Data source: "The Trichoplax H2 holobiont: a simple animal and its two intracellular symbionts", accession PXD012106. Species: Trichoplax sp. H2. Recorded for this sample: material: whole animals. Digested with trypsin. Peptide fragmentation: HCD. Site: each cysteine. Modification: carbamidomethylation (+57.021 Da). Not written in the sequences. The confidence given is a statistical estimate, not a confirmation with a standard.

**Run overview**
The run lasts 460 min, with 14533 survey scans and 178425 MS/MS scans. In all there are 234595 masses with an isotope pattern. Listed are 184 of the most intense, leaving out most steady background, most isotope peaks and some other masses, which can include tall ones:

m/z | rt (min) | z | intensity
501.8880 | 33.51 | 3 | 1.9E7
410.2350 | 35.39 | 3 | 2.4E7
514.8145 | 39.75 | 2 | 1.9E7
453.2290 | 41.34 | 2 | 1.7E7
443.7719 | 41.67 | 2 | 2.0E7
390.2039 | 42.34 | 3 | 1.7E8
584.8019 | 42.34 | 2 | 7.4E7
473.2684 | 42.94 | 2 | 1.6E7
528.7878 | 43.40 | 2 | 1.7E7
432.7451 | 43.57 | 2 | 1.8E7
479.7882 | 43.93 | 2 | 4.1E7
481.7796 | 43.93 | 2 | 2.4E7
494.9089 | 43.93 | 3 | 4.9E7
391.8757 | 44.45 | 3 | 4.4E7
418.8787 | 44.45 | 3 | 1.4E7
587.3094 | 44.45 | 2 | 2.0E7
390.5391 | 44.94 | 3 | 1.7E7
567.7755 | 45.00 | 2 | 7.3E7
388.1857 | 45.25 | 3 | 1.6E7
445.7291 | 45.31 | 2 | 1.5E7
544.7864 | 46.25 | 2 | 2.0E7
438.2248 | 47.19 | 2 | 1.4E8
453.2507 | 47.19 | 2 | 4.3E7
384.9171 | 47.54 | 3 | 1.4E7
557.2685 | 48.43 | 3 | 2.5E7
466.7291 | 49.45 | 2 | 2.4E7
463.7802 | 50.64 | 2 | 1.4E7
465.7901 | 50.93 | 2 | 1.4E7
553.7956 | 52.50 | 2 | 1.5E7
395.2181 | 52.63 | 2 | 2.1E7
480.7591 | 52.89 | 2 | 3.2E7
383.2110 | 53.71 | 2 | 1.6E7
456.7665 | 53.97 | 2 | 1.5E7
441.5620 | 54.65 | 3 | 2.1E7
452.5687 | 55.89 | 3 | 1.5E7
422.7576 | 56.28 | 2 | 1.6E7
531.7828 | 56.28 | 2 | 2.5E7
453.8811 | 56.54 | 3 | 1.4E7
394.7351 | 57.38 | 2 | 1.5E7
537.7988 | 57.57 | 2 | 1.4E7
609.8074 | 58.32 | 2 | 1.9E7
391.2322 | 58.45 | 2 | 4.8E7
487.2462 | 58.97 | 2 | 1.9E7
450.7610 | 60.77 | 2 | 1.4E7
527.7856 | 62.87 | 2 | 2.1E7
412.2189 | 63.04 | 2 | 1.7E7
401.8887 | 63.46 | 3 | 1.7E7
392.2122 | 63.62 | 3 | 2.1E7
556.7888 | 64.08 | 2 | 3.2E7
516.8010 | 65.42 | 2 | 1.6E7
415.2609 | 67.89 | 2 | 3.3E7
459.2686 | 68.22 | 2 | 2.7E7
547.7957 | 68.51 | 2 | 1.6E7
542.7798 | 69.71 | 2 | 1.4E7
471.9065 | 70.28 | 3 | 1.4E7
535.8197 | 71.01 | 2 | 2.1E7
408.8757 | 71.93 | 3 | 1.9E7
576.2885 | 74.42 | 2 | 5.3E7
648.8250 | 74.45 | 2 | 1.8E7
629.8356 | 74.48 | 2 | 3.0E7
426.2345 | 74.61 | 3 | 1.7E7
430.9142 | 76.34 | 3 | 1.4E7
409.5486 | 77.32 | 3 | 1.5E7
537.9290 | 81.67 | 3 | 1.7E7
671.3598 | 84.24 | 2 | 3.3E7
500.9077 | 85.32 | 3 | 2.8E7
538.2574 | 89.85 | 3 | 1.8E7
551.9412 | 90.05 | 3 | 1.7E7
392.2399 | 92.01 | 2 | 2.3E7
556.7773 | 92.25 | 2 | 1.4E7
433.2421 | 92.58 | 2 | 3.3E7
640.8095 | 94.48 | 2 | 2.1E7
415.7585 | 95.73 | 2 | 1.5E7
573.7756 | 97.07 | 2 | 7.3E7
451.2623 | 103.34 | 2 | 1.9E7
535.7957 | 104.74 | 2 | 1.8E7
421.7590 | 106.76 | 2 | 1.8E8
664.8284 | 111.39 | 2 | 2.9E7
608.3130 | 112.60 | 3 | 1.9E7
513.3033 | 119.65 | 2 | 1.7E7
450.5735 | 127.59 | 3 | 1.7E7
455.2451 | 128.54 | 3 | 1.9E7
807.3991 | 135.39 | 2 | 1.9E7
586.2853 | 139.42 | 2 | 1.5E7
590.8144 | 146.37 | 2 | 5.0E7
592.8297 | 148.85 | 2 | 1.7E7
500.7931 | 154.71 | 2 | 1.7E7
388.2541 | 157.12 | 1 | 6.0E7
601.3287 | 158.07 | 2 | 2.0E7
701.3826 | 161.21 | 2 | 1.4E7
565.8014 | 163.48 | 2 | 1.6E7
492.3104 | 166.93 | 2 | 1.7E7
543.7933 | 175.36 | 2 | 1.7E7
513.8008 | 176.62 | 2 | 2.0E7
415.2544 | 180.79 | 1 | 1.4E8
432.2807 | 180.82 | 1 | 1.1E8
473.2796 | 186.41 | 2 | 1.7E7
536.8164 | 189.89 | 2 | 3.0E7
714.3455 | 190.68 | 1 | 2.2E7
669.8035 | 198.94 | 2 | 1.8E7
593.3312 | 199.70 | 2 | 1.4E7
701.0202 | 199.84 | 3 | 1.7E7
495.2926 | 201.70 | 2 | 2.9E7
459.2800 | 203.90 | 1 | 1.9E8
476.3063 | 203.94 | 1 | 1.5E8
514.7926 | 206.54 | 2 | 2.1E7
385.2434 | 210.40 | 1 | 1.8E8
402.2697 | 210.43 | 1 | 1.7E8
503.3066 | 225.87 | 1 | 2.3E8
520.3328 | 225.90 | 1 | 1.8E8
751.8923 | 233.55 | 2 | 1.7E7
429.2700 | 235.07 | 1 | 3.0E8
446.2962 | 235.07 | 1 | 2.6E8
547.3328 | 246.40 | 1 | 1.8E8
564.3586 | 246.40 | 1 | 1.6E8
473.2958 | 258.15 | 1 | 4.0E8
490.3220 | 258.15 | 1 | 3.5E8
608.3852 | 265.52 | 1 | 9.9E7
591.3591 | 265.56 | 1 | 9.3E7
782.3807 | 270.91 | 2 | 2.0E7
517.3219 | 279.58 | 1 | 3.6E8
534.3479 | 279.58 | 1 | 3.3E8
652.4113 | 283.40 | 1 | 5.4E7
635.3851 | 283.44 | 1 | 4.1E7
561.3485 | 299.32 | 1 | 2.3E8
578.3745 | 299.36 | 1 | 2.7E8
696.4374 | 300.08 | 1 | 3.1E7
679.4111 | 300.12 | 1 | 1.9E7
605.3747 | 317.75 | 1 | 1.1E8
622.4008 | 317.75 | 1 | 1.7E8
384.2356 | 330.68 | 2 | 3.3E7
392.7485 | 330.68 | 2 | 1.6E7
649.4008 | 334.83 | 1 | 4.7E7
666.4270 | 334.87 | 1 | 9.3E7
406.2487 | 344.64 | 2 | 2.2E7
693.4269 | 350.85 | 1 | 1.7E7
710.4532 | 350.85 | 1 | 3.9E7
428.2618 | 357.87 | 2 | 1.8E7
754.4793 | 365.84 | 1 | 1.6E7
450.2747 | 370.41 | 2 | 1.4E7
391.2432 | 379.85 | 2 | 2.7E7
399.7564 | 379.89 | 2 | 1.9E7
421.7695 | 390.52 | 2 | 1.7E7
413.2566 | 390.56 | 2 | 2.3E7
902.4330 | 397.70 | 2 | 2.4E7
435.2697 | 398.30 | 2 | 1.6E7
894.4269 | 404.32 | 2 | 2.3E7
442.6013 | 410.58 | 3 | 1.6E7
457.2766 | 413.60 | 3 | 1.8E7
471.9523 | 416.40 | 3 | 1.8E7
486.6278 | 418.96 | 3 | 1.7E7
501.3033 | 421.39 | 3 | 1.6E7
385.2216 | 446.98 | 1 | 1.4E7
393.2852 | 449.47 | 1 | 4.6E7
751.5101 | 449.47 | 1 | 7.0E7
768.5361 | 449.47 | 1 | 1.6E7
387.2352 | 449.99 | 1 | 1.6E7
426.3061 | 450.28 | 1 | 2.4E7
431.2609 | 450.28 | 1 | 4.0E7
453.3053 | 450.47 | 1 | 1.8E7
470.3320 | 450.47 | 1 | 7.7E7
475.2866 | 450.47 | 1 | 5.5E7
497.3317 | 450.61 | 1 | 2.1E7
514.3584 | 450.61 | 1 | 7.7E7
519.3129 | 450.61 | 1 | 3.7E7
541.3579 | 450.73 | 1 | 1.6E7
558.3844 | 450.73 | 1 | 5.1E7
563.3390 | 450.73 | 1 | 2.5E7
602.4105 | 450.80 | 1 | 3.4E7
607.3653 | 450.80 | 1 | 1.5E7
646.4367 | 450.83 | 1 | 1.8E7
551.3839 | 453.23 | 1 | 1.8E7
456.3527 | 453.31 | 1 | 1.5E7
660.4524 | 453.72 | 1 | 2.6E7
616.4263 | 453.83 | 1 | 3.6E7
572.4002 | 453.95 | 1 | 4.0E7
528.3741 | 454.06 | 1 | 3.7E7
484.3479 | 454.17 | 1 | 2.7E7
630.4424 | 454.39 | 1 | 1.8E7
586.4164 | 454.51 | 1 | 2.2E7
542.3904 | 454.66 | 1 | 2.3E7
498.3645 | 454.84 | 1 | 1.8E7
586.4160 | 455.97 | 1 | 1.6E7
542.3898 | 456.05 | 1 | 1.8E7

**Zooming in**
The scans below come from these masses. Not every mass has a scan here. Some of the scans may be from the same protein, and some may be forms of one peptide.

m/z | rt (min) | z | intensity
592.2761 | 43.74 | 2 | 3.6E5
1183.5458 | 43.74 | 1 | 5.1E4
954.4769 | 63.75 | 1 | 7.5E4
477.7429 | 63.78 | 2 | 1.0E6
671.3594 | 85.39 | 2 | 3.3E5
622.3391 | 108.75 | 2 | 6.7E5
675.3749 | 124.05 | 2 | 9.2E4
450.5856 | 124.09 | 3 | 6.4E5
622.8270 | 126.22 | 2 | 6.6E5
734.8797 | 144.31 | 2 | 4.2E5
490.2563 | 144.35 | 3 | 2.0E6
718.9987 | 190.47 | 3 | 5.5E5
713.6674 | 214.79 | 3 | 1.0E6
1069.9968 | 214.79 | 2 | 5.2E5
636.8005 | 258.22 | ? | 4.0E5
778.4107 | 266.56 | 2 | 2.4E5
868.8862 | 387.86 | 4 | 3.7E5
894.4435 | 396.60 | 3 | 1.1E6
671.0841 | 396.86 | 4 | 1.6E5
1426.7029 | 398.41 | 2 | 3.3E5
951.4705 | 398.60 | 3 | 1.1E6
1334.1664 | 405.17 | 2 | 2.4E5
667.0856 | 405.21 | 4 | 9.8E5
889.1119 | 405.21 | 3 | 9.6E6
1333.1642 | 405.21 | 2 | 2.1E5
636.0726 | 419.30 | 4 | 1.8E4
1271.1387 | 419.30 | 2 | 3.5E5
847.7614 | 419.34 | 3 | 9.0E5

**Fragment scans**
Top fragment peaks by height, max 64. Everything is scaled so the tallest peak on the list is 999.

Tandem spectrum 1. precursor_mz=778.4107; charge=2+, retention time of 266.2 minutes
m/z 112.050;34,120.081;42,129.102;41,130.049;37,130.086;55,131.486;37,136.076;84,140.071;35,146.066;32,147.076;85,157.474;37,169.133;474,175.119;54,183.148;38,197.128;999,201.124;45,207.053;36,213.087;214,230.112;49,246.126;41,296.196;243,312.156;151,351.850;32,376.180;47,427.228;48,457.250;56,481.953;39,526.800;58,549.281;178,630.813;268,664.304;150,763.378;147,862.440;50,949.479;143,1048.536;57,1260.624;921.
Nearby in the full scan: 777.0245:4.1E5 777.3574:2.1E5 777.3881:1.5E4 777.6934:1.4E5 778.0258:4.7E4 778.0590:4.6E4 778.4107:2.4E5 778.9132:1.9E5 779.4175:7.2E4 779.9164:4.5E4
Rank 1: VPVPDVSVVDLTCR
Reliability: very strong
Peak labels: {"169.133": "a2", "175.119": "y1", "197.128": "b2", "213.087": "int. PD", "296.196": "b3", "312.156": "int. VPD", "549.281": "y4", "630.813": "y11++", "664.304": "y5", "763.378": "y6", "862.440": "y7", "949.479": "y8", "1048.536": "y9", "1260.624": "y11"}

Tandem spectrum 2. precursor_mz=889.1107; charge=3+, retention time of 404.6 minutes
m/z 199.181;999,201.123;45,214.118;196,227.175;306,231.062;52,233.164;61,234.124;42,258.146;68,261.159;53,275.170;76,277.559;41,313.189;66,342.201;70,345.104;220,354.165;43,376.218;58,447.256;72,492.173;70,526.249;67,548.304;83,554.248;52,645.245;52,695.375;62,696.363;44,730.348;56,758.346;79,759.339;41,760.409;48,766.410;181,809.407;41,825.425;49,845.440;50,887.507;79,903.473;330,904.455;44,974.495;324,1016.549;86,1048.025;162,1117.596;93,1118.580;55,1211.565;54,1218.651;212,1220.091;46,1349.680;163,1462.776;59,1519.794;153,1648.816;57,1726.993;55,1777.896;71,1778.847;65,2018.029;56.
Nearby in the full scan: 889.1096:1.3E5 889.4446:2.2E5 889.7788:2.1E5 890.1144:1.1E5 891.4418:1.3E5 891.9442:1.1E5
Rank 1: IIDDNFGIEEGLMTTIHAFTATQK
Reliability: very strong
Peak labels: {"199.181": "a2", "227.175": "b2", "231.062": "int. DD", "258.146": "y2-NH3", "275.170": "y2", "342.201": "b3", "345.104": "int. DDN", "376.218": "y3", "447.256": "y4", "492.173": "int. DDNF", "548.304": "y5", "554.248": "b5-NH3", "695.375": "y6", "758.346": "b7-NH3", "760.409": "y14++", "766.410": "y7", "903.473": "y8", "974.495": "y18++", "1016.549": "y9", "1048.025": "y19++", "1117.596": "y10", "1211.565": "y22-NH3++", "1218.651": "y11", "1220.091": "y22++", "1349.680": "y12", "1462.776": "y13", "1519.794": "y14", "1648.816": "y15", "1777.896": "y16"}

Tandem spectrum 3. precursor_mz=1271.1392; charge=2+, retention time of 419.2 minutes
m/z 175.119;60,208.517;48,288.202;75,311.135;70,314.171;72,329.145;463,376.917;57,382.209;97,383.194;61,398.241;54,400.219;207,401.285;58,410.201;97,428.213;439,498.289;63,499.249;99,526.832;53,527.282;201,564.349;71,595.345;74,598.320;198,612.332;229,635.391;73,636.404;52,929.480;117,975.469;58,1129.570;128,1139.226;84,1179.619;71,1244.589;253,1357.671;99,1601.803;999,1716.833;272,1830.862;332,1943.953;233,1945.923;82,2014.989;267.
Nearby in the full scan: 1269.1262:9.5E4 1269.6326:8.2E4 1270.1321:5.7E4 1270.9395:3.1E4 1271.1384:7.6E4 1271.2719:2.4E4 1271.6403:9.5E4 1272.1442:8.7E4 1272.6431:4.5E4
Rank 1: GGVDVVALNDPFLDAEYMAYLLR
Reliability: very strong
Peak labels: {"175.119": "y1", "288.202": "y2", "311.135": "b4-H2O", "314.171": "int. VDV", "329.145": "b4", "398.241": "int. VALN", "400.219": "a5", "401.285": "y3", "410.201": "b5-H2O", "428.213": "b5", "527.282": "b6", "564.349": "y4", "598.320": "b7", "635.391": "y5", "929.480": "y7", "1129.570": "y9", "1244.589": "y10", "1357.671": "y11", "1601.803": "y13", "1716.833": "y14", "1830.862": "y15", "1943.953": "y16", "2014.989": "y17"}

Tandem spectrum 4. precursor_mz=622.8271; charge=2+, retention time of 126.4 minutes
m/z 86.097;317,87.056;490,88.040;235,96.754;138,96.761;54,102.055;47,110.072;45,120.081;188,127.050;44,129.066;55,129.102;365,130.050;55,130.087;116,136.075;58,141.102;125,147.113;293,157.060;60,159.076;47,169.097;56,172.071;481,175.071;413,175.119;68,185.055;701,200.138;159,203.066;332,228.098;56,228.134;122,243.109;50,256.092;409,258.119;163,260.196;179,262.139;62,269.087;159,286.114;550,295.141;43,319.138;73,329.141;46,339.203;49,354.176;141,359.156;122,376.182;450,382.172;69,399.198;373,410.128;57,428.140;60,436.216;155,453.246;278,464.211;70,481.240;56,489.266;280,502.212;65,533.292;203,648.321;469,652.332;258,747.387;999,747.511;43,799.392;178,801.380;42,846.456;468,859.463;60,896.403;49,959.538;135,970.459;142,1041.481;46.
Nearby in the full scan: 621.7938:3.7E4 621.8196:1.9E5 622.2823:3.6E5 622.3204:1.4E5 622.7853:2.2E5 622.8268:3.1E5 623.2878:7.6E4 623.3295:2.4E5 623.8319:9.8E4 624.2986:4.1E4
Rank 1: NGNLVVN[Deamidated]GSEIK
Reliability: very strong
Peak labels: {"86.097": "Imm-L/I", "87.056": "a1", "102.055": "Imm-E", "129.102": "y1-H2O", "130.087": "y1-NH3", "147.113": "y1", "172.071": "b2", "200.138": "int. NL-CO", "228.134": "int. NL", "258.119": "a3", "260.196": "y2", "269.087": "b3-NH3", "286.114": "b3", "359.156": "int. VN[Deamidated]GS", "382.172": "b4-NH3", "399.198": "b4", "481.240": "b5-NH3", "533.292": "y5", "648.321": "y6", "747.387": "y7", "846.456": "y8", "959.538": "y9"}

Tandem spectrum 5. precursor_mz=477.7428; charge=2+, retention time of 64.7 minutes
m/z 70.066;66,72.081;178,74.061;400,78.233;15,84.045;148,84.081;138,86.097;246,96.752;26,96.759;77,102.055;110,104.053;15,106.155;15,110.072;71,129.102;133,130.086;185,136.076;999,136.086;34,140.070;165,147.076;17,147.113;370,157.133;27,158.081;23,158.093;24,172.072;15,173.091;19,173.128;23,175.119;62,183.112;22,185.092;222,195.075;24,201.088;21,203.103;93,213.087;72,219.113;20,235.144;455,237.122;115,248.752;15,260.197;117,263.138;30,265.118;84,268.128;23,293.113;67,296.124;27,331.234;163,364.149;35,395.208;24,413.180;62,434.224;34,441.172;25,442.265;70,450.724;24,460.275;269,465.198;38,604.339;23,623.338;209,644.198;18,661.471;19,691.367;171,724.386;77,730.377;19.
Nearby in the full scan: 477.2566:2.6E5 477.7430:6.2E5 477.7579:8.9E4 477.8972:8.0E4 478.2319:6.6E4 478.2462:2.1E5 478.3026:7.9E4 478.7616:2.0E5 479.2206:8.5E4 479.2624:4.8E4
Rank 1: ETTYEAIK
Reliability: very strong
Peak labels: {"74.061": "Imm-T", "84.045": "Imm-E-H2O", "84.081": "Imm-K-NH3", "86.097": "Imm-L/I", "102.055": "a1", "129.102": "y1-H2O", "130.086": "y1-NH3", "136.076": "Imm-Y", "147.113": "y1", "173.091": "int. EA-CO", "201.088": "int. EA", "203.103": "a2", "213.087": "b2-H2O", "237.122": "int. TY-CO", "260.197": "y2", "265.118": "int. TY", "293.113": "int. YE", "331.234": "y3", "364.149": "int. YEA", "442.265": "y4-H2O", "460.275": "y4", "465.198": "int. TYEA", "623.338": "y5", "724.386": "y6"}

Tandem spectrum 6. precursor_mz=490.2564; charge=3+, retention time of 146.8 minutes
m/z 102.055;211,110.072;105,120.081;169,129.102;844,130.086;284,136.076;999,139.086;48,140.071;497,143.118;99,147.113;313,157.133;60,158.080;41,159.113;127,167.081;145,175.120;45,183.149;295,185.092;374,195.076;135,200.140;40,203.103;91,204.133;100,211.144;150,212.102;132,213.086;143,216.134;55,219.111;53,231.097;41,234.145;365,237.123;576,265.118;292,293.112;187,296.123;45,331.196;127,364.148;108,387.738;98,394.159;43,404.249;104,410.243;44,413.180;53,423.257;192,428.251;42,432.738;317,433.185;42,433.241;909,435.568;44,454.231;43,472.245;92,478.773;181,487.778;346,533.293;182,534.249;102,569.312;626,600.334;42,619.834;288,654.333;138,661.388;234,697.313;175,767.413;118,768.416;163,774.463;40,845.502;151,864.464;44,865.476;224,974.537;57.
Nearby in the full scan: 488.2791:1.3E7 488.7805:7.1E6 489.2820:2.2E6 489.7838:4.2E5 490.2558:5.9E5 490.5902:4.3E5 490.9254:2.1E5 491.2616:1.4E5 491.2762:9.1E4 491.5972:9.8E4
Compared with scan 5, the neutral mass is about 514.28 Da heavier. Recurring here: that scan's y1. Moved by the same mass: scan 5's y2 to 774.463 (y7 here), y3 to 845.502 (y8 here).
Rank 1: ETTYEAIKEAVSK
Reliability: very strong
Peak labels: {"102.055": "a1", "129.102": "y1-H2O", "130.086": "y1-NH3", "136.076": "Imm-Y", "147.113": "y1", "203.103": "a2", "213.086": "b2-H2O", "216.134": "y2-H2O", "231.097": "b2", "234.145": "y2", "237.123": "int. TY-CO", "265.118": "int. TY", "293.112": "int. YE", "331.196": "y6++", "364.148": "int. YEA", "387.738": "y7++", "394.159": "int. TYE", "404.249": "y4", "423.257": "y8++", "428.251": "int. KEAV", "478.773": "y9-H2O++", "487.778": "y9++", "533.293": "y5", "569.312": "y10++", "619.834": "y11++", "661.388": "y6", "774.463": "y7", "845.502": "y8"}

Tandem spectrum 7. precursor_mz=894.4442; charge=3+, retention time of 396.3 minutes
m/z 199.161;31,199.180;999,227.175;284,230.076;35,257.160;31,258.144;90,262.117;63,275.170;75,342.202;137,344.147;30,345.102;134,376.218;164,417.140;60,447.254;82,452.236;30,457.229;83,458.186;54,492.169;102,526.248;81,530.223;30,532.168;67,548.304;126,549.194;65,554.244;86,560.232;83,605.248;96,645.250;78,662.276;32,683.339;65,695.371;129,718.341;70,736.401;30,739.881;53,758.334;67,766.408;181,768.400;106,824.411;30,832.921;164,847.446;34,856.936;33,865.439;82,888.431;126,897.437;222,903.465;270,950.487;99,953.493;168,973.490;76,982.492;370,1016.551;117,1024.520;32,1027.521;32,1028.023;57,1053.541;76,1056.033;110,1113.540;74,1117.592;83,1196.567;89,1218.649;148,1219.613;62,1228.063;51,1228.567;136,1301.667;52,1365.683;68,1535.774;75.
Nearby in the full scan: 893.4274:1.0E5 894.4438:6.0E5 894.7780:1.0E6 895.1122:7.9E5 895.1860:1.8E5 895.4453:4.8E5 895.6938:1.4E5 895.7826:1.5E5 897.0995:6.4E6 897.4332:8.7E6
Relative to scan 2, this peptide measures about 16.00 Da heavier. Shared peaks include scan 2's y4, y5, y6, y7, y8, y9, y10 and y11. Shifted by that mass, divided by the ion's charge: that scan's y12 to 1365.683, y14 to 1535.774, y14++ to 768.400, y18++ to 982.492, y19++ to 1056.033.
Rank 1: IIDDNFGIEEGLM[Oxidation]TTIHAFTATQK
Reliability: very strong
Peak labels: {"199.180": "a2", "227.175": "b2", "230.076": "int. DN", "257.160": "y2-H2O", "258.144": "y2-NH3", "262.117": "int. NF", "275.170": "y2", "342.202": "b3", "344.147": "int. IDD", "345.102": "int. DDN", "376.218": "y3", "447.254": "y4", "452.236": "y8++", "457.229": "b4", "458.186": "int. IDDN", "492.169": "int. DDNF", "548.304": "y5", "554.244": "b5-NH3", "683.339": "y12++", "695.371": "y6", "718.341": "b6", "736.401": "y14-CH4SO++", "739.881": "y13++", "758.334": "b7-NH3", "766.408": "y7", "768.400": "y14++", "824.411": "y15-NH3++", "832.921": "y15++", "865.439": "y16-CH4SO++", "888.431": "b8", "897.437": "y16++", "903.465": "y8", "950.487": "y18-CH4SO++", "973.490": "y18-H2O++", "982.492": "y18++", "1016.551": "y9", "1056.033": "y19++", "1117.592": "y10", "1218.649": "y11", "1228.063": "y22++", "1228.567": "y22++ 13C", "1365.683": "y12", "1535.774": "y14"}

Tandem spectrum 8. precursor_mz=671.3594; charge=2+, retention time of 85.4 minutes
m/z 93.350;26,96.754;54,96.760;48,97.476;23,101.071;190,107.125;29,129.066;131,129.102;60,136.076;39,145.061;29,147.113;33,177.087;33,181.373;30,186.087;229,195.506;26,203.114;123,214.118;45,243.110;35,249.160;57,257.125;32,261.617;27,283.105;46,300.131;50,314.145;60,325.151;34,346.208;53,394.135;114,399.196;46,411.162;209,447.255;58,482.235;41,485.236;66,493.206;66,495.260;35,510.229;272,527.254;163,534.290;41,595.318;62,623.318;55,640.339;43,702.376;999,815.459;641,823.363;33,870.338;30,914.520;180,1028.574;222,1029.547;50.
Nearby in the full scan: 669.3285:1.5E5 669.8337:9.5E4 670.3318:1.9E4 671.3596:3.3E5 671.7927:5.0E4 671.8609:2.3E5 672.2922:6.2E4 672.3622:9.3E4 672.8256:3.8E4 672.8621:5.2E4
Rank 1: GAGQNVIPASTGAAK
Reliability: very strong
Peak labels: {"101.071": "a2", "129.066": "b2", "129.102": "y1-H2O", "147.113": "y1", "186.087": "b3", "214.118": "int. NV", "243.110": "int. QN", "257.125": "int. AGQ", "300.131": "int. GQN", "314.145": "b4", "346.208": "y4", "399.196": "int. GQNV", "411.162": "b5-NH3", "447.255": "y5", "485.236": "int. PASTGA", "510.229": "b6-NH3", "527.254": "b6", "534.290": "y6", "623.318": "b7-NH3", "640.339": "b7", "702.376": "y8", "815.459": "y9", "914.520": "y10", "1028.574": "y11"}

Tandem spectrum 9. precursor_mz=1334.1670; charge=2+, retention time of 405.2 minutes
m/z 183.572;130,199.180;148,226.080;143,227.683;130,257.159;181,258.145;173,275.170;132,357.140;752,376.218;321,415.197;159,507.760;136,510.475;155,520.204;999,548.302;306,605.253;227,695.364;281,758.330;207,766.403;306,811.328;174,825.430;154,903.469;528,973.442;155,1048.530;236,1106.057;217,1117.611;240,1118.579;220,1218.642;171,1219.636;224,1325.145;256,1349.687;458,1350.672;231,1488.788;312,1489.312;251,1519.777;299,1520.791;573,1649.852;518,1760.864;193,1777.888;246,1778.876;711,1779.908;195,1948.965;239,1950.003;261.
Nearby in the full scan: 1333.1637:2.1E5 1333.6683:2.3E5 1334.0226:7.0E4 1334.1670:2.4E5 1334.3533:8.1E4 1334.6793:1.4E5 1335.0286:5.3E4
Rank 1: IIDDNFGIEEGLMTTIHAFTATQK at M+2
Reliability: strong
Peak labels: {"199.180": "a2", "257.159": "y2-H2O", "258.145": "y2-NH3", "275.170": "y2", "376.218": "y3", "548.302": "y5", "695.364": "y6", "758.330": "b7-NH3", "766.403": "y7", "903.469": "y8", "1117.611": "y10", "1218.642": "y11", "1219.636": "y11 13C", "1349.687": "y12", "1519.777": "y14", "1520.791": "y14 13C", "1760.864": "y16-NH3", "1777.888": "y16", "1778.876": "y16 13C"}

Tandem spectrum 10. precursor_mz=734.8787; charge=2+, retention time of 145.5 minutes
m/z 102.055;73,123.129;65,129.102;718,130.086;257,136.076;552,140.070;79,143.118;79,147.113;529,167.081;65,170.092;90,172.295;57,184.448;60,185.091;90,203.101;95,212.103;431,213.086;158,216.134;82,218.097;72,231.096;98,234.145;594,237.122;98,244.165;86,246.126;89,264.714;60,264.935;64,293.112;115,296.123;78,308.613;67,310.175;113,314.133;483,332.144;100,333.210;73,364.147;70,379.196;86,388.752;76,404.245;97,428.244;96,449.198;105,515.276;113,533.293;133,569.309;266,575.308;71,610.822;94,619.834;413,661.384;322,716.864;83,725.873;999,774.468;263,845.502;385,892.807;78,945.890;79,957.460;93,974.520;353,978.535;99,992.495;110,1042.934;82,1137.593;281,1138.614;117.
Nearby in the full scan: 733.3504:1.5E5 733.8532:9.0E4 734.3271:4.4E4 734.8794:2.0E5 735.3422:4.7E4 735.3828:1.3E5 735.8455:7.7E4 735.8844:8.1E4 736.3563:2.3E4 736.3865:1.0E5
Same neutral mass as scan 6, at another charge. Recurring here: scan 6's y2, y4, y5, y6, y7, y8, y10++ and y11++.
Rank 1: ETTYEAIKEAVSK
Reliability: very strong
Peak labels: {"102.055": "a1", "129.102": "y1-H2O", "130.086": "y1-NH3", "136.076": "Imm-Y", "147.113": "y1", "203.101": "a2", "213.086": "b2-H2O", "216.134": "y2-H2O", "231.096": "b2", "234.145": "y2", "293.112": "int. YE", "314.133": "b3-H2O", "332.144": "b3", "333.210": "y3", "364.147": "int. YEA", "404.245": "y4", "515.276": "y5-H2O", "533.293": "y5", "569.309": "y10++", "610.822": "y11-H2O++", "619.834": "y11++", "661.384": "y6", "725.873": "parent-H2O++", "774.468": "y7", "845.502": "y8", "1137.593": "y10"}

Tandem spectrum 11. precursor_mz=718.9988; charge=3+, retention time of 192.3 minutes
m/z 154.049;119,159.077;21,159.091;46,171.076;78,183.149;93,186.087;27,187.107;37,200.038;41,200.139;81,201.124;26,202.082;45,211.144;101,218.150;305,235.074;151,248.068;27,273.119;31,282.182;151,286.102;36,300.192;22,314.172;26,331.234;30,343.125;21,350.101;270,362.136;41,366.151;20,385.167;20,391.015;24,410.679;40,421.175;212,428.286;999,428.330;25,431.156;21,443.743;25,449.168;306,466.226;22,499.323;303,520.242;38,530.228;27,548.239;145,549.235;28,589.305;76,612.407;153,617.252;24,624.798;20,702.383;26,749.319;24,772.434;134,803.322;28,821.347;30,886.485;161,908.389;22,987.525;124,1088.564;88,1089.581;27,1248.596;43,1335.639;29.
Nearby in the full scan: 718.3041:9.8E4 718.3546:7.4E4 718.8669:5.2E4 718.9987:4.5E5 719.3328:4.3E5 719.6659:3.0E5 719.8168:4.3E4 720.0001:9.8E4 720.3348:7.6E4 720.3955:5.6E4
Rank 1: SM[Oxidation]DVVSNASCTTNCLAPLAK
Reliability: very strong
Peak labels: {"159.077": "int. AS", "171.076": "b2-CH4SO", "183.149": "int. PL-CO", "186.087": "int. NA", "187.107": "int. VS", "200.139": "y2-H2O", "201.124": "y2-NH3", "202.082": "int. SN", "211.144": "int. PL", "218.150": "y2", "235.074": "b2", "248.068": "int. SC", "273.119": "int. SNA", "282.182": "int. LAP", "286.102": "b3-CH4SO", "314.172": "int. DVV", "331.234": "y3", "350.101": "b3", "362.136": "int. M[Oxidation]DV", "421.175": "a4", "428.286": "y4", "431.156": "b4-H2O", "443.743": "y8++", "449.168": "b4", "499.323": "y5", "520.242": "a5", "530.228": "b5-H2O", "548.239": "b5", "612.407": "y6", "617.252": "b6-H2O", "749.319": "b7", "772.434": "y7", "803.322": "b8-NH3", "886.485": "y8", "987.525": "y9", "1088.564": "y10", "1248.596": "y11", "1335.639": "y12"}

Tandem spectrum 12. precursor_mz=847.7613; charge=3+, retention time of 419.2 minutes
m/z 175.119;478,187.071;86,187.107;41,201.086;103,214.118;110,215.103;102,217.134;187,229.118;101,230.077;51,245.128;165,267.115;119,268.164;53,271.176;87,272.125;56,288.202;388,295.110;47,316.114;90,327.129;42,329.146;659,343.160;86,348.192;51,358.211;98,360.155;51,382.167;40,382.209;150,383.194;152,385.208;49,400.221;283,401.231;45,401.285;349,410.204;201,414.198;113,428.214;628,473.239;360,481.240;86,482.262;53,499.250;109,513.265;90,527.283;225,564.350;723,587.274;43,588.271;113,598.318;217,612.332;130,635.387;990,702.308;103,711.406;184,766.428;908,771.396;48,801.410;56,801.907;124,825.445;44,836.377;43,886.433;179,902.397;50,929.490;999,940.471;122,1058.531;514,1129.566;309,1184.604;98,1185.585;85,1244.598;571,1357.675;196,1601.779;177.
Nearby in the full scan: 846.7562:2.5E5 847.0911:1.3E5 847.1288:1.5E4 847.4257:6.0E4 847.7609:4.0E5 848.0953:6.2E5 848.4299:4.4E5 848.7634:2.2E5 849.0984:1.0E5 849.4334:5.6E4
Same neutral mass as scan 3, at another charge and at about the same time. The peaks in common include that scan's y2, y3, y4, y5, y7, y9, y10 and y11.
Rank 1: GGVDVVALNDPFLDAEYMAYLLR
Reliability: very strong
Peak labels: {"175.119": "y1", "187.071": "int. DA", "187.107": "int. VD-CO", "201.086": "int. AE", "214.118": "b3", "215.103": "int. VD", "217.134": "int. PF-CO", "229.118": "int. LD", "230.077": "int. ND", "245.128": "int. PF", "267.115": "int. YM-CO", "271.176": "y2-NH3", "272.125": "int. GVD", "288.202": "y2", "295.110": "int. YM", "316.114": "int. DAE", "327.129": "int. NDP", "329.146": "b4", "343.160": "int. LND", "348.192": "int. AYL", "358.211": "int. PFL", "360.155": "int. DPF", "385.208": "int. DVVA", "400.221": "a5", "401.285": "y3", "410.204": "b5-H2O", "414.198": "int. ALND", "428.214": "b5", "473.239": "int. DPFL", "527.283": "b6", "564.350": "y4", "598.318": "b7", "635.387": "y5", "711.406": "b8", "766.428": "y6", "801.410": "y13++", "825.445": "b9", "929.490": "y7", "940.471": "b10", "1058.531": "y8", "1129.566": "y9", "1184.604": "b12", "1244.598": "y10", "1357.675": "y11"}

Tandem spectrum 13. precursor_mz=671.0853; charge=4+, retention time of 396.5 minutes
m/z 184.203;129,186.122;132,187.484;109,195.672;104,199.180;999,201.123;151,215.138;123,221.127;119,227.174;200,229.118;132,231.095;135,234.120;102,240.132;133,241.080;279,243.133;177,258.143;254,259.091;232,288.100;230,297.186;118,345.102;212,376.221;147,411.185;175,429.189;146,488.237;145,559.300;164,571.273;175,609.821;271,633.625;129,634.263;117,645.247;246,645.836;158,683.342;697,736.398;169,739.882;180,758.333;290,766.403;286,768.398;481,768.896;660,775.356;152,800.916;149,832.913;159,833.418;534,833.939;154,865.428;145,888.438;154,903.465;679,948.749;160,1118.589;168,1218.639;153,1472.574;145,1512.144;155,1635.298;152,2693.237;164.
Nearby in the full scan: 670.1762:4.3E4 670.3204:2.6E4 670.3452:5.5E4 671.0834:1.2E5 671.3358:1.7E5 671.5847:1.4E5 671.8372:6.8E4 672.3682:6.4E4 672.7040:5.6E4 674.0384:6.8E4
Same neutral mass as scan 7, at another charge and at about the same time. The peaks in common include scan 7's y3, y7, y8, y11, y12++, y13++, y14++ and y15++.
Rank 1: IIDDNFGIEEGLM[Oxidation]TTIHAFTATQK
Reliability: very strong
Peak labels: {"199.180": "a2", "201.123": "int. ID-CO", "215.138": "int. TI", "227.174": "b2", "229.118": "int. ID", "231.095": "int. EE-CO", "241.080": "int. EE-H2O", "243.133": "int. IE", "258.143": "y2-NH3", "259.091": "int. EE", "345.102": "int. DDN", "376.221": "y3", "559.300": "y10++", "571.273": "b5", "609.821": "y11++", "683.342": "y12++", "736.398": "y14-CH4SO++", "739.882": "y13++", "758.333": "b7-NH3", "766.403": "y7", "768.398": "y14++", "768.896": "y14++ 13C", "775.356": "b7", "800.916": "y15-CH4SO++", "832.913": "y15++", "888.438": "b8", "903.465": "y8", "1218.639": "y11"}

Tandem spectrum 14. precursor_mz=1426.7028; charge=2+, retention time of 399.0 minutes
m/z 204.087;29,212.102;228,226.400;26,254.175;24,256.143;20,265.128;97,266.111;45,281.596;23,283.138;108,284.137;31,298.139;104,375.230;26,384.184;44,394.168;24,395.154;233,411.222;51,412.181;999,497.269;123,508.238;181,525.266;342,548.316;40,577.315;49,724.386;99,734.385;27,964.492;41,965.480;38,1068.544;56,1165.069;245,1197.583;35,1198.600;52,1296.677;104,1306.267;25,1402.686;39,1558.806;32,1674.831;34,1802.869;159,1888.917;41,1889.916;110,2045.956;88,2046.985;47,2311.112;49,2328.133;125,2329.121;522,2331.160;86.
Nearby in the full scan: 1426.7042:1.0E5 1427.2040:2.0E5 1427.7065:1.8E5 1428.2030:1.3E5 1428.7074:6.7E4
Rank 1: NPAEIPWGVSGADYVVESTGVFTTLDK
Reliability: strong
Peak labels: {"212.102": "b2", "256.143": "int. PW-CO", "265.128": "b3-H2O", "266.111": "b3-NH3", "283.138": "b3", "284.137": "int. PW", "298.139": "int. PAE", "375.230": "y3", "384.184": "a4", "394.168": "b4-H2O", "395.154": "b4-NH3", "411.222": "int. PAEI", "412.181": "b4", "497.269": "a5", "508.238": "b5-NH3", "525.266": "b5", "577.315": "y5", "724.386": "y6", "964.492": "b9", "1068.544": "y10", "1197.583": "y11", "1296.677": "y12", "1558.806": "y14", "1888.917": "y18", "2311.112": "y22-NH3", "2328.133": "y22"}

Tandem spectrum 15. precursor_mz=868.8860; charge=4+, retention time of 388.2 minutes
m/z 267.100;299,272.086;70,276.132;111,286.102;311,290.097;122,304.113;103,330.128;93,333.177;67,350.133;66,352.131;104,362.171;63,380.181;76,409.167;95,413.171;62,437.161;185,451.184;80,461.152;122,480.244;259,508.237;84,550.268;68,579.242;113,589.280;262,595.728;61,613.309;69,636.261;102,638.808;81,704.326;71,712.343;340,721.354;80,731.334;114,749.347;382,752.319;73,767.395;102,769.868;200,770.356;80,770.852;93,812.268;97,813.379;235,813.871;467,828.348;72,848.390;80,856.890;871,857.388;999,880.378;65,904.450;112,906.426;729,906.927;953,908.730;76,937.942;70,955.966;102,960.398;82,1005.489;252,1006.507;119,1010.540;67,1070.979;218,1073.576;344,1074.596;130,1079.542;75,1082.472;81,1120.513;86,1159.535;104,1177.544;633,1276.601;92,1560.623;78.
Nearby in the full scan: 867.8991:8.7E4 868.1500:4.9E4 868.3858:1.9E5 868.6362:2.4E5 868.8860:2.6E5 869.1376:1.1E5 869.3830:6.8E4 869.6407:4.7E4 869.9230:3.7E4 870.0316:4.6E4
Rank 1: SSEFQGIMGYTEDDVVSSDFVGDTHSSIFDAK at M+2
Reliability: very strong
Peak labels: {"272.086": "int. SSD-H2O", "276.132": "int. FQ", "286.102": "b3-H2O", "290.097": "int. SSD", "304.113": "b3", "330.128": "int. DDV", "333.177": "y3", "350.133": "int. SDF", "352.131": "int. MGY", "362.171": "int. DFV", "451.184": "b4", "461.152": "int. TEDD", "480.244": "y4", "579.242": "b5", "589.280": "y11++", "636.261": "b6", "638.808": "y12++", "712.343": "y13++", "721.354": "a7", "731.334": "b7-H2O", "749.347": "b7", "767.395": "y7", "769.868": "y14++", "813.379": "y15++", "848.390": "y16-NH3++", "856.890": "y16++", "857.388": "y16++ 13C", "880.378": "b8", "904.450": "y8", "906.426": "y17++", "906.927": "y17++ 13C", "955.966": "y18++", "1005.489": "y9", "1070.979": "y20++", "1082.472": "b10-H2O", "1120.513": "y10", "1159.535": "y11-H2O", "1177.544": "y11", "1276.601": "y12", "1560.623": "b14"}

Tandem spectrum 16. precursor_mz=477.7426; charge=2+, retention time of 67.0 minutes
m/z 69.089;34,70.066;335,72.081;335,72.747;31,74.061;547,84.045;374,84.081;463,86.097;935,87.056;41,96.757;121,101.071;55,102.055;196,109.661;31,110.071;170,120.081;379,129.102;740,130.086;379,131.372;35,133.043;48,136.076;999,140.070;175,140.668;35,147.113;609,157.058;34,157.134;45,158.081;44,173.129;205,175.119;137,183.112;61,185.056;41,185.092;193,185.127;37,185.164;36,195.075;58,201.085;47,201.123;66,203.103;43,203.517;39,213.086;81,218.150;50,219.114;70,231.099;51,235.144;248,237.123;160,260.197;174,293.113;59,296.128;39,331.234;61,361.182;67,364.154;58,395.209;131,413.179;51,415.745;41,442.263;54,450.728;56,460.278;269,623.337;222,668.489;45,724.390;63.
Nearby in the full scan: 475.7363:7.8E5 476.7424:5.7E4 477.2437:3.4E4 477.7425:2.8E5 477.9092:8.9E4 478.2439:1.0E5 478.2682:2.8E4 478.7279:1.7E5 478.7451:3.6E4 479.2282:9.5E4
The same precursor as scan 5, but 2 min later. The peaks in common include scan 5's y1, y2, y3, y4, y5 and y6.
Rank 1: ETTYEAIK
Reliability: very strong
Peak labels: {"74.061": "Imm-T", "84.045": "Imm-E-H2O", "84.081": "Imm-K-NH3", "86.097": "Imm-L/I", "102.055": "a1", "129.102": "y1-H2O", "130.086": "y1-NH3", "136.076": "Imm-Y", "147.113": "y1", "157.134": "int. AI-CO", "185.127": "int. AI", "201.085": "int. EA", "203.103": "a2", "213.086": "b2-H2O", "231.099": "b2", "260.197": "y2", "293.113": "int. YE", "331.234": "y3", "442.263": "y4-H2O", "460.278": "y4", "623.337": "y5", "724.390": "y6"}

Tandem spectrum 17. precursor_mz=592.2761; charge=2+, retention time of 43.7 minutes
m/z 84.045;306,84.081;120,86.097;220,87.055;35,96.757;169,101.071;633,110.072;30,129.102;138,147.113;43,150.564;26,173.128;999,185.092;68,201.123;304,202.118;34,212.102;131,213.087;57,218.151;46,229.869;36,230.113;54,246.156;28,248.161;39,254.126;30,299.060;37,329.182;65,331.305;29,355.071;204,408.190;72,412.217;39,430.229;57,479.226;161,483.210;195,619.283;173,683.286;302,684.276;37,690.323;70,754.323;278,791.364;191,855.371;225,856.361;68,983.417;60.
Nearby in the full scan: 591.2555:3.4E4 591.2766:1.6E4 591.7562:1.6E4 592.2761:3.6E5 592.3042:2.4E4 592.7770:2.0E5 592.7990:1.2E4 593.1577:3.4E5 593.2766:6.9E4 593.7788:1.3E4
Rank 1: SLQTAGM[Oxidation]ACTK
Reliability: very strong
Peak labels: {"84.045": "Imm-Q-NH3", "84.081": "Imm-K-NH3", "86.097": "Imm-L/I", "101.071": "Imm-Q", "129.102": "y1-H2O", "147.113": "y1", "173.128": "a2", "201.123": "b2", "202.118": "int. QT-CO", "212.102": "int. QT-H2O", "230.113": "int. QT", "248.161": "y2", "329.182": "b3", "408.190": "y3", "412.217": "b4-H2O", "430.229": "b4", "479.226": "y4", "483.210": "y9-H2O++", "619.283": "y6-CH4SO", "683.286": "y6", "690.323": "y7-CH4SO", "754.323": "y7", "855.371": "y8", "983.417": "y9"}

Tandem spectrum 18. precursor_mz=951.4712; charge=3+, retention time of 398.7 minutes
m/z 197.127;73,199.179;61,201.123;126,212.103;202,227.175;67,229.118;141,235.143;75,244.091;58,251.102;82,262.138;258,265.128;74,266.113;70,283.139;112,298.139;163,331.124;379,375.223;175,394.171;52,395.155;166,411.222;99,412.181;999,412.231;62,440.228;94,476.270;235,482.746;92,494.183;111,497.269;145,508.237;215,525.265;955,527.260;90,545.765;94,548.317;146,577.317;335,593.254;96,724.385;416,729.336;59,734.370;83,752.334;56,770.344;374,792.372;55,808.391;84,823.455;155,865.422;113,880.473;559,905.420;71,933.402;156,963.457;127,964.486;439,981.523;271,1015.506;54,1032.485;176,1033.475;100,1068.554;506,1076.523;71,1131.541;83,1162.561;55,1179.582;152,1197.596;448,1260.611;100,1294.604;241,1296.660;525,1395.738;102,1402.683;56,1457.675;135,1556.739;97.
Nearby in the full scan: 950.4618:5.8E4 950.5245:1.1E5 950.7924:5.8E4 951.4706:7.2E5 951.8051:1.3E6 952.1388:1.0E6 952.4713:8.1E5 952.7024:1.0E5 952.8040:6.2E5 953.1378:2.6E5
Same neutral mass as scan 14, in a different charge state and at about the same time. The peaks in common include scan 14's b5, b9, y3, y5, y6, y10, y11 and y12.
Rank 1: NPAEIPWGVSGADYVVESTGVFTTLDK
Reliability: very strong
Peak labels: {"201.123": "int. VE-CO", "212.103": "b2", "229.118": "int. VE", "244.091": "int. GAD", "262.138": "y2", "265.128": "b3-H2O", "266.113": "b3-NH3", "283.139": "b3", "298.139": "int. PAE", "331.124": "int. SGAD", "375.223": "y3", "394.171": "b4-H2O", "395.155": "b4-NH3", "411.222": "int. PAEI", "412.181": "b4", "412.231": "y7++", "440.228": "int. PWGV", "476.270": "y4", "497.269": "a5", "508.237": "b5-NH3", "525.265": "b5", "527.260": "int. PWGVS", "577.317": "y5", "724.385": "y6", "808.391": "b7", "823.455": "y7", "865.422": "b8", "880.473": "y8", "964.486": "b9", "981.523": "y9", "1068.554": "y10", "1179.582": "b12", "1197.596": "y11", "1294.604": "b13", "1296.660": "y12", "1395.738": "y13", "1457.675": "b14", "1556.739": "b15"}

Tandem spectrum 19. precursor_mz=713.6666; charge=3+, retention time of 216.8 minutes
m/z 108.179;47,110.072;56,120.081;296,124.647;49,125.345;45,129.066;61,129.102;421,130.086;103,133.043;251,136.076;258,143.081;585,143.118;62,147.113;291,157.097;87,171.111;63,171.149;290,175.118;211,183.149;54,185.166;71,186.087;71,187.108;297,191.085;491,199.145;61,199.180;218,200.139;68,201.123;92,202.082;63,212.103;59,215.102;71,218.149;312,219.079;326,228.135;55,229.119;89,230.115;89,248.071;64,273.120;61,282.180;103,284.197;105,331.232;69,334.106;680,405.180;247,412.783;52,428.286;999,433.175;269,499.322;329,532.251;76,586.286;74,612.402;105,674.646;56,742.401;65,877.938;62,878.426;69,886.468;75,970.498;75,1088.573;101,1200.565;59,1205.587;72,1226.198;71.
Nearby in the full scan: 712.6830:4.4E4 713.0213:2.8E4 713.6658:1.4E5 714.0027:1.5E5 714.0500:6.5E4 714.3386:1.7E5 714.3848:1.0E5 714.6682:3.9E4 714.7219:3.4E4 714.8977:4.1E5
Compared with scan 11, the neutral mass is about 16.00 Da lighter. Recurring here: scan 11's y2, y3, y4, y5, y6 and y10. Shifted by that mass: that scan's b2 to 219.079, b3 to 334.106, b4 to 433.175.
Rank 1: SMDVVSNASCTTNCLAPLAK
Reliability: very strong
Peak labels: {"129.102": "y1-H2O", "130.086": "y1-NH3", "133.043": "Imm-C(cam)", "147.113": "y1", "171.149": "int. VV-CO", "186.087": "int. NA", "187.108": "int. VS", "191.085": "a2", "199.145": "int. VV", "200.139": "y2-H2O", "201.123": "y2-NH3", "202.082": "int. SN", "215.102": "int. DV", "218.149": "y2", "219.079": "b2", "248.071": "int. SC", "273.120": "int. SNA", "282.180": "int. LAP", "331.232": "y3", "334.106": "b3", "405.180": "a4", "428.286": "y4", "433.175": "b4", "499.322": "y5", "612.402": "y6", "970.498": "y9-NH3", "1088.573": "y10"}

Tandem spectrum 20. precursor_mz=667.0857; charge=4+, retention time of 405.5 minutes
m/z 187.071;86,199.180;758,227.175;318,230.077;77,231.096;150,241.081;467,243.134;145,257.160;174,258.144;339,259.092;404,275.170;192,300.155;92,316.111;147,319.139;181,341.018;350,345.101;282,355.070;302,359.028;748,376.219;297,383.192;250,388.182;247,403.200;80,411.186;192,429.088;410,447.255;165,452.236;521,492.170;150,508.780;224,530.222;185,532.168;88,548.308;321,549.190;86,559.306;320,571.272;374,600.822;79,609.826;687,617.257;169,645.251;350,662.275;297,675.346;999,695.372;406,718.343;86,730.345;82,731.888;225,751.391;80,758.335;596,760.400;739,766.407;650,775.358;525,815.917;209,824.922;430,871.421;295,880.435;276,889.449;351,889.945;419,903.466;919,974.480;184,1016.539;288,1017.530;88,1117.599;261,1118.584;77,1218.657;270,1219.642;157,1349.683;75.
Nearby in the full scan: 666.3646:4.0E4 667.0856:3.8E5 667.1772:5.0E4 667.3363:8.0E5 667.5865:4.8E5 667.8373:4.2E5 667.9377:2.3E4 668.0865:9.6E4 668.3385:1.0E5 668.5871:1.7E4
Same neutral mass as scan 2, in a different charge state. Shared peaks include that scan's y6, y7, y8, y9, y10, y11, y12 and y14++.
Rank 1: IIDDNFGIEEGLMTTIHAFTATQK
Reliability: very strong
Peak labels: {"187.071": "int. EG", "199.180": "a2", "227.175": "b2", "230.077": "int. DN", "231.096": "int. EE-CO", "241.081": "int. EE-H2O", "243.134": "int. IE", "257.160": "y2-H2O", "258.144": "y2-NH3", "259.092": "int. EE", "275.170": "y2", "300.155": "int. GIE", "316.111": "int. EEG", "319.139": "int. NFG", "345.101": "int. DDN", "376.219": "y3", "403.200": "int. GLMT", "447.255": "y4", "452.236": "y8++", "492.170": "int. DDNF", "508.780": "y9++", "548.308": "y5", "559.306": "y10++", "571.272": "b5", "600.822": "y11-H2O++", "609.826": "y11++", "675.346": "y12++", "695.372": "y6", "718.343": "b6", "731.888": "y13++", "751.391": "y14-H2O++", "758.335": "b7-NH3", "760.400": "y14++", "766.407": "y7", "775.358": "b7", "815.917": "y15-H2O++", "824.922": "y15++", "871.421": "b8-NH3", "880.435": "y16-H2O++", "889.449": "y16++", "889.945": "y16++ 13C", "903.466": "y8", "1016.539": "y9", "1117.599": "y10", "1218.657": "y11", "1349.683": "y12"}

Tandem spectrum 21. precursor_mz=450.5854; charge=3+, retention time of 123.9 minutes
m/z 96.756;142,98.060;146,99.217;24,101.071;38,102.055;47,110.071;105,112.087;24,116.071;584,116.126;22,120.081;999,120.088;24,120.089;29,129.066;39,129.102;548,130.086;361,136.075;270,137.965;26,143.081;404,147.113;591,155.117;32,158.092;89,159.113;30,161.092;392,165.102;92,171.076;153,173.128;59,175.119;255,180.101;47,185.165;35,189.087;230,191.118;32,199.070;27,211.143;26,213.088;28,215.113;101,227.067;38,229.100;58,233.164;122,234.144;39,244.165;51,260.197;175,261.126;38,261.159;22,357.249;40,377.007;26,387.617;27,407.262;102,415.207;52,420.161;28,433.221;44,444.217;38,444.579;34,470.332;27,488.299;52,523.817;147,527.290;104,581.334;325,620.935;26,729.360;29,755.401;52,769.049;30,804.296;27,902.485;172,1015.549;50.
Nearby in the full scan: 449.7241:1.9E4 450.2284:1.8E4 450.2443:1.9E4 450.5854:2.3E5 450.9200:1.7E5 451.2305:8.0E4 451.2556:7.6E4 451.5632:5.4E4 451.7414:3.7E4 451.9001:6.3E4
Rank 1: STDATRPTIFIK
Reliability: very strong
Peak labels: {"112.087": "Imm-R-NH3", "120.081": "Imm-F", "129.102": "y1-H2O", "130.086": "y1-NH3", "147.113": "y1", "161.092": "a2", "171.076": "b2-H2O", "189.087": "b2", "233.164": "int. IF-CO", "260.197": "y2", "261.159": "int. IF", "407.262": "y3", "444.217": "int. DATR", "444.579": "parent-H2O+++", "488.299": "y8++", "523.817": "y9++", "581.334": "y10++", "729.360": "b7"}

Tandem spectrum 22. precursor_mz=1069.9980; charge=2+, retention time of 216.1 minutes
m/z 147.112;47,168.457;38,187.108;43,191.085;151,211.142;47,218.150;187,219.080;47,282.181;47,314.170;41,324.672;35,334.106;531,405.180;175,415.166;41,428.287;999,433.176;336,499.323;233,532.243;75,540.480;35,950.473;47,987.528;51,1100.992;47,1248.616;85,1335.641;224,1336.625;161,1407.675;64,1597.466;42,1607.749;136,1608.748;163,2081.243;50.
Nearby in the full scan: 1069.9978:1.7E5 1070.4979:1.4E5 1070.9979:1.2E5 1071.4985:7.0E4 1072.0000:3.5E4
The same neutral mass as scan 19, in a different charge state. The peaks in common include scan 19's b2, b3, b4, y1, y2, y4 and y5.
Rank 1: SMDVVSNASCTTNCLAPLAK
Reliability: very strong
Peak labels: {"147.112": "y1", "187.108": "int. VS", "191.085": "a2", "211.142": "int. PL", "218.150": "y2", "219.080": "b2", "282.181": "int. LAP", "314.170": "int. DVV", "334.106": "b3", "405.180": "a4", "415.166": "b4-H2O", "428.287": "y4", "433.176": "b4", "499.323": "y5", "532.243": "b5", "987.528": "y9", "1248.616": "y11", "1335.641": "y12", "1607.749": "y15", "1608.748": "y15 13C"}

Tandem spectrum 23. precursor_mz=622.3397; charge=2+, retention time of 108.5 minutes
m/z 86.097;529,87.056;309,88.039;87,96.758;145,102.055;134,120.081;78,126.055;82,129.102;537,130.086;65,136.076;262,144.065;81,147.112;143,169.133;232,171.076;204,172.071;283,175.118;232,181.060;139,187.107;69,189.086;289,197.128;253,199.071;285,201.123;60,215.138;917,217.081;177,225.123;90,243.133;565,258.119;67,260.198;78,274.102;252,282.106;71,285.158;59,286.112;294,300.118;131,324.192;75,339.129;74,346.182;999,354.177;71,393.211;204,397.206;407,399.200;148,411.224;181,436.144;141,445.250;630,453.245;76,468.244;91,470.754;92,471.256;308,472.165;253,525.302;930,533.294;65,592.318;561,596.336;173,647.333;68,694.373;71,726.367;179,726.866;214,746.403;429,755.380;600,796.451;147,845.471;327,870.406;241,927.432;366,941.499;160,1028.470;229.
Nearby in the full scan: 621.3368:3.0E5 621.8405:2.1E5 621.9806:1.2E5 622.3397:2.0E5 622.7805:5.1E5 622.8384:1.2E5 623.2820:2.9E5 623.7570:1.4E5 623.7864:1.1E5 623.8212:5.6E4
Compared with scan 4, the neutral mass is about 0.97 Da lighter. Recurring here: that scan's b2, b3, b4, y1, y2 and y5. Moved by the same mass: scan 4's y6 to 647.333, y7 to 746.403, y8 to 845.471.
Rank 1: NGNLVVNGSEIK
Reliability: strong
Peak labels: {"86.097": "Imm-L/I", "87.056": "a1", "102.055": "Imm-E", "129.102": "y1-H2O", "130.086": "y1-NH3", "147.112": "y1", "172.071": "b2", "258.119": "a3", "260.198": "y2", "286.112": "b3", "399.200": "b4", "533.294": "y5", "647.333": "y6", "746.403": "y7", "845.471": "y8"}
Looks chimeric with: ESTGDYFVGNR (2+, m/z 622.78): y1 175.118, b2 217.081, y3 346.182, y4 445.250, y5 592.318, y6 755.380, y7 870.406, y8 927.432

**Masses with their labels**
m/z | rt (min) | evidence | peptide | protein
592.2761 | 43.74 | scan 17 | SLQTAGM[Oxidation]ACTK | Serine protease K12H4.7 (B3S9X4)
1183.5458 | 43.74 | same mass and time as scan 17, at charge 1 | SLQTAGM[Oxidation]ACTK | Serine protease K12H4.7 (B3S9X4)
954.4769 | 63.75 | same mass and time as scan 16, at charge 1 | ETTYEAIK | Glyceraldehyde-3-phosphate dehydrogenase (B3RZS0)
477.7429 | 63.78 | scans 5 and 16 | ETTYEAIK | Glyceraldehyde-3-phosphate dehydrogenase (B3RZS0)
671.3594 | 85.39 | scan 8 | GAGQNVIPASTGAAK | Glyceraldehyde-3-phosphate dehydrogenase (B3RZS0)
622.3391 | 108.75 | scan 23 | NGNLVVNGSEIK | Glyceraldehyde-3-phosphate dehydrogenase (B3RZS0)
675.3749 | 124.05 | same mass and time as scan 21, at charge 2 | STDATRPTIFIK | Serine protease K12H4.7 (B3S9X4)
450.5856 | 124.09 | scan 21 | STDATRPTIFIK | Serine protease K12H4.7 (B3S9X4)
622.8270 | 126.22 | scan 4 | NGNLVVN[Deamidated]GSEIK | Glyceraldehyde-3-phosphate dehydrogenase (B3RZS0)
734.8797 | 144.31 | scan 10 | ETTYEAIKEAVSK | Glyceraldehyde-3-phosphate dehydrogenase (B3RZS0)
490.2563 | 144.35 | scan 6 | ETTYEAIKEAVSK | Glyceraldehyde-3-phosphate dehydrogenase (B3RZS0)
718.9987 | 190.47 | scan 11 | SM[Oxidation]DVVSNASCTTNCLAPLAK | Glyceraldehyde-3-phosphate dehydrogenase (B3RZS0)
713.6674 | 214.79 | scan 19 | SMDVVSNASCTTNCLAPLAK | Glyceraldehyde-3-phosphate dehydrogenase (B3RZS0)
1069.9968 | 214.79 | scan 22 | SMDVVSNASCTTNCLAPLAK | Glyceraldehyde-3-phosphate dehydrogenase (B3RZS0)
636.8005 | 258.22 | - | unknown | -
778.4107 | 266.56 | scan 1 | VPVPDVSVVDLTCR | Glyceraldehyde-3-phosphate dehydrogenase (B3RZS0)
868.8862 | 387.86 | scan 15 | SSEFQGIMGYTEDDVVSSDFVGDTHSSIFDAK at M+2 | Glyceraldehyde-3-phosphate dehydrogenase (B3RZS0)
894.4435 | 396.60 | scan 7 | IIDDNFGIEEGLM[Oxidation]TTIHAFTATQK | Glyceraldehyde-3-phosphate dehydrogenase (B3RZS0)
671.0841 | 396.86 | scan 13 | IIDDNFGIEEGLM[Oxidation]TTIHAFTATQK | Glyceraldehyde-3-phosphate dehydrogenase (B3RZS0)
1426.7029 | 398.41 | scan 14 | NPAEIPWGVSGADYVVESTGVFTTLDK | Glyceraldehyde-3-phosphate dehydrogenase (B3RZS0)
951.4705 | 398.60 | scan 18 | NPAEIPWGVSGADYVVESTGVFTTLDK | Glyceraldehyde-3-phosphate dehydrogenase (B3RZS0)
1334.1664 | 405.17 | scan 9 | IIDDNFGIEEGLMTTIHAFTATQK at M+2 | Glyceraldehyde-3-phosphate dehydrogenase (B3RZS0)
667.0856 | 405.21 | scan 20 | IIDDNFGIEEGLMTTIHAFTATQK | Glyceraldehyde-3-phosphate dehydrogenase (B3RZS0)
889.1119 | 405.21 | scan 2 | IIDDNFGIEEGLMTTIHAFTATQK | Glyceraldehyde-3-phosphate dehydrogenase (B3RZS0)
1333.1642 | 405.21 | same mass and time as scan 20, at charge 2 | IIDDNFGIEEGLMTTIHAFTATQK | Glyceraldehyde-3-phosphate dehydrogenase (B3RZS0)
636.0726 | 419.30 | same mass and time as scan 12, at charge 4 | GGVDVVALNDPFLDAEYMAYLLR | Glyceraldehyde-3-phosphate dehydrogenase (B3RZS0)
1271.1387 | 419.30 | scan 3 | GGVDVVALNDPFLDAEYMAYLLR | Glyceraldehyde-3-phosphate dehydrogenase (B3RZS0)
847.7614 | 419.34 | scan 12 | GGVDVVALNDPFLDAEYMAYLLR | Glyceraldehyde-3-phosphate dehydrogenase (B3RZS0)

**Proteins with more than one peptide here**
- Scans 1, 2, 3, 4, 5, 6, 7, 8, 9, 10, 11, 12, 13, 14, 15, 16, 18, 19, 20, 22 and 23: 10 peptides of Glyceraldehyde-3-phosphate dehydrogenase (TRIADDRAFT_64020, B3RZS0, Trichoplax adhaerens). These scans cover residues 24-46, 62-73, 79-105, 142-185, 200-214, 234-247, 251-263 and 267-298 of its 334 residues.
- Scans 17 and 21: 2 peptides of Serine protease K12H4.7 (TRIADDRAFT_63413, B3S9X4, Trichoplax adhaerens). These scans cover residues 165-175 and 390-401 of its 439 residues.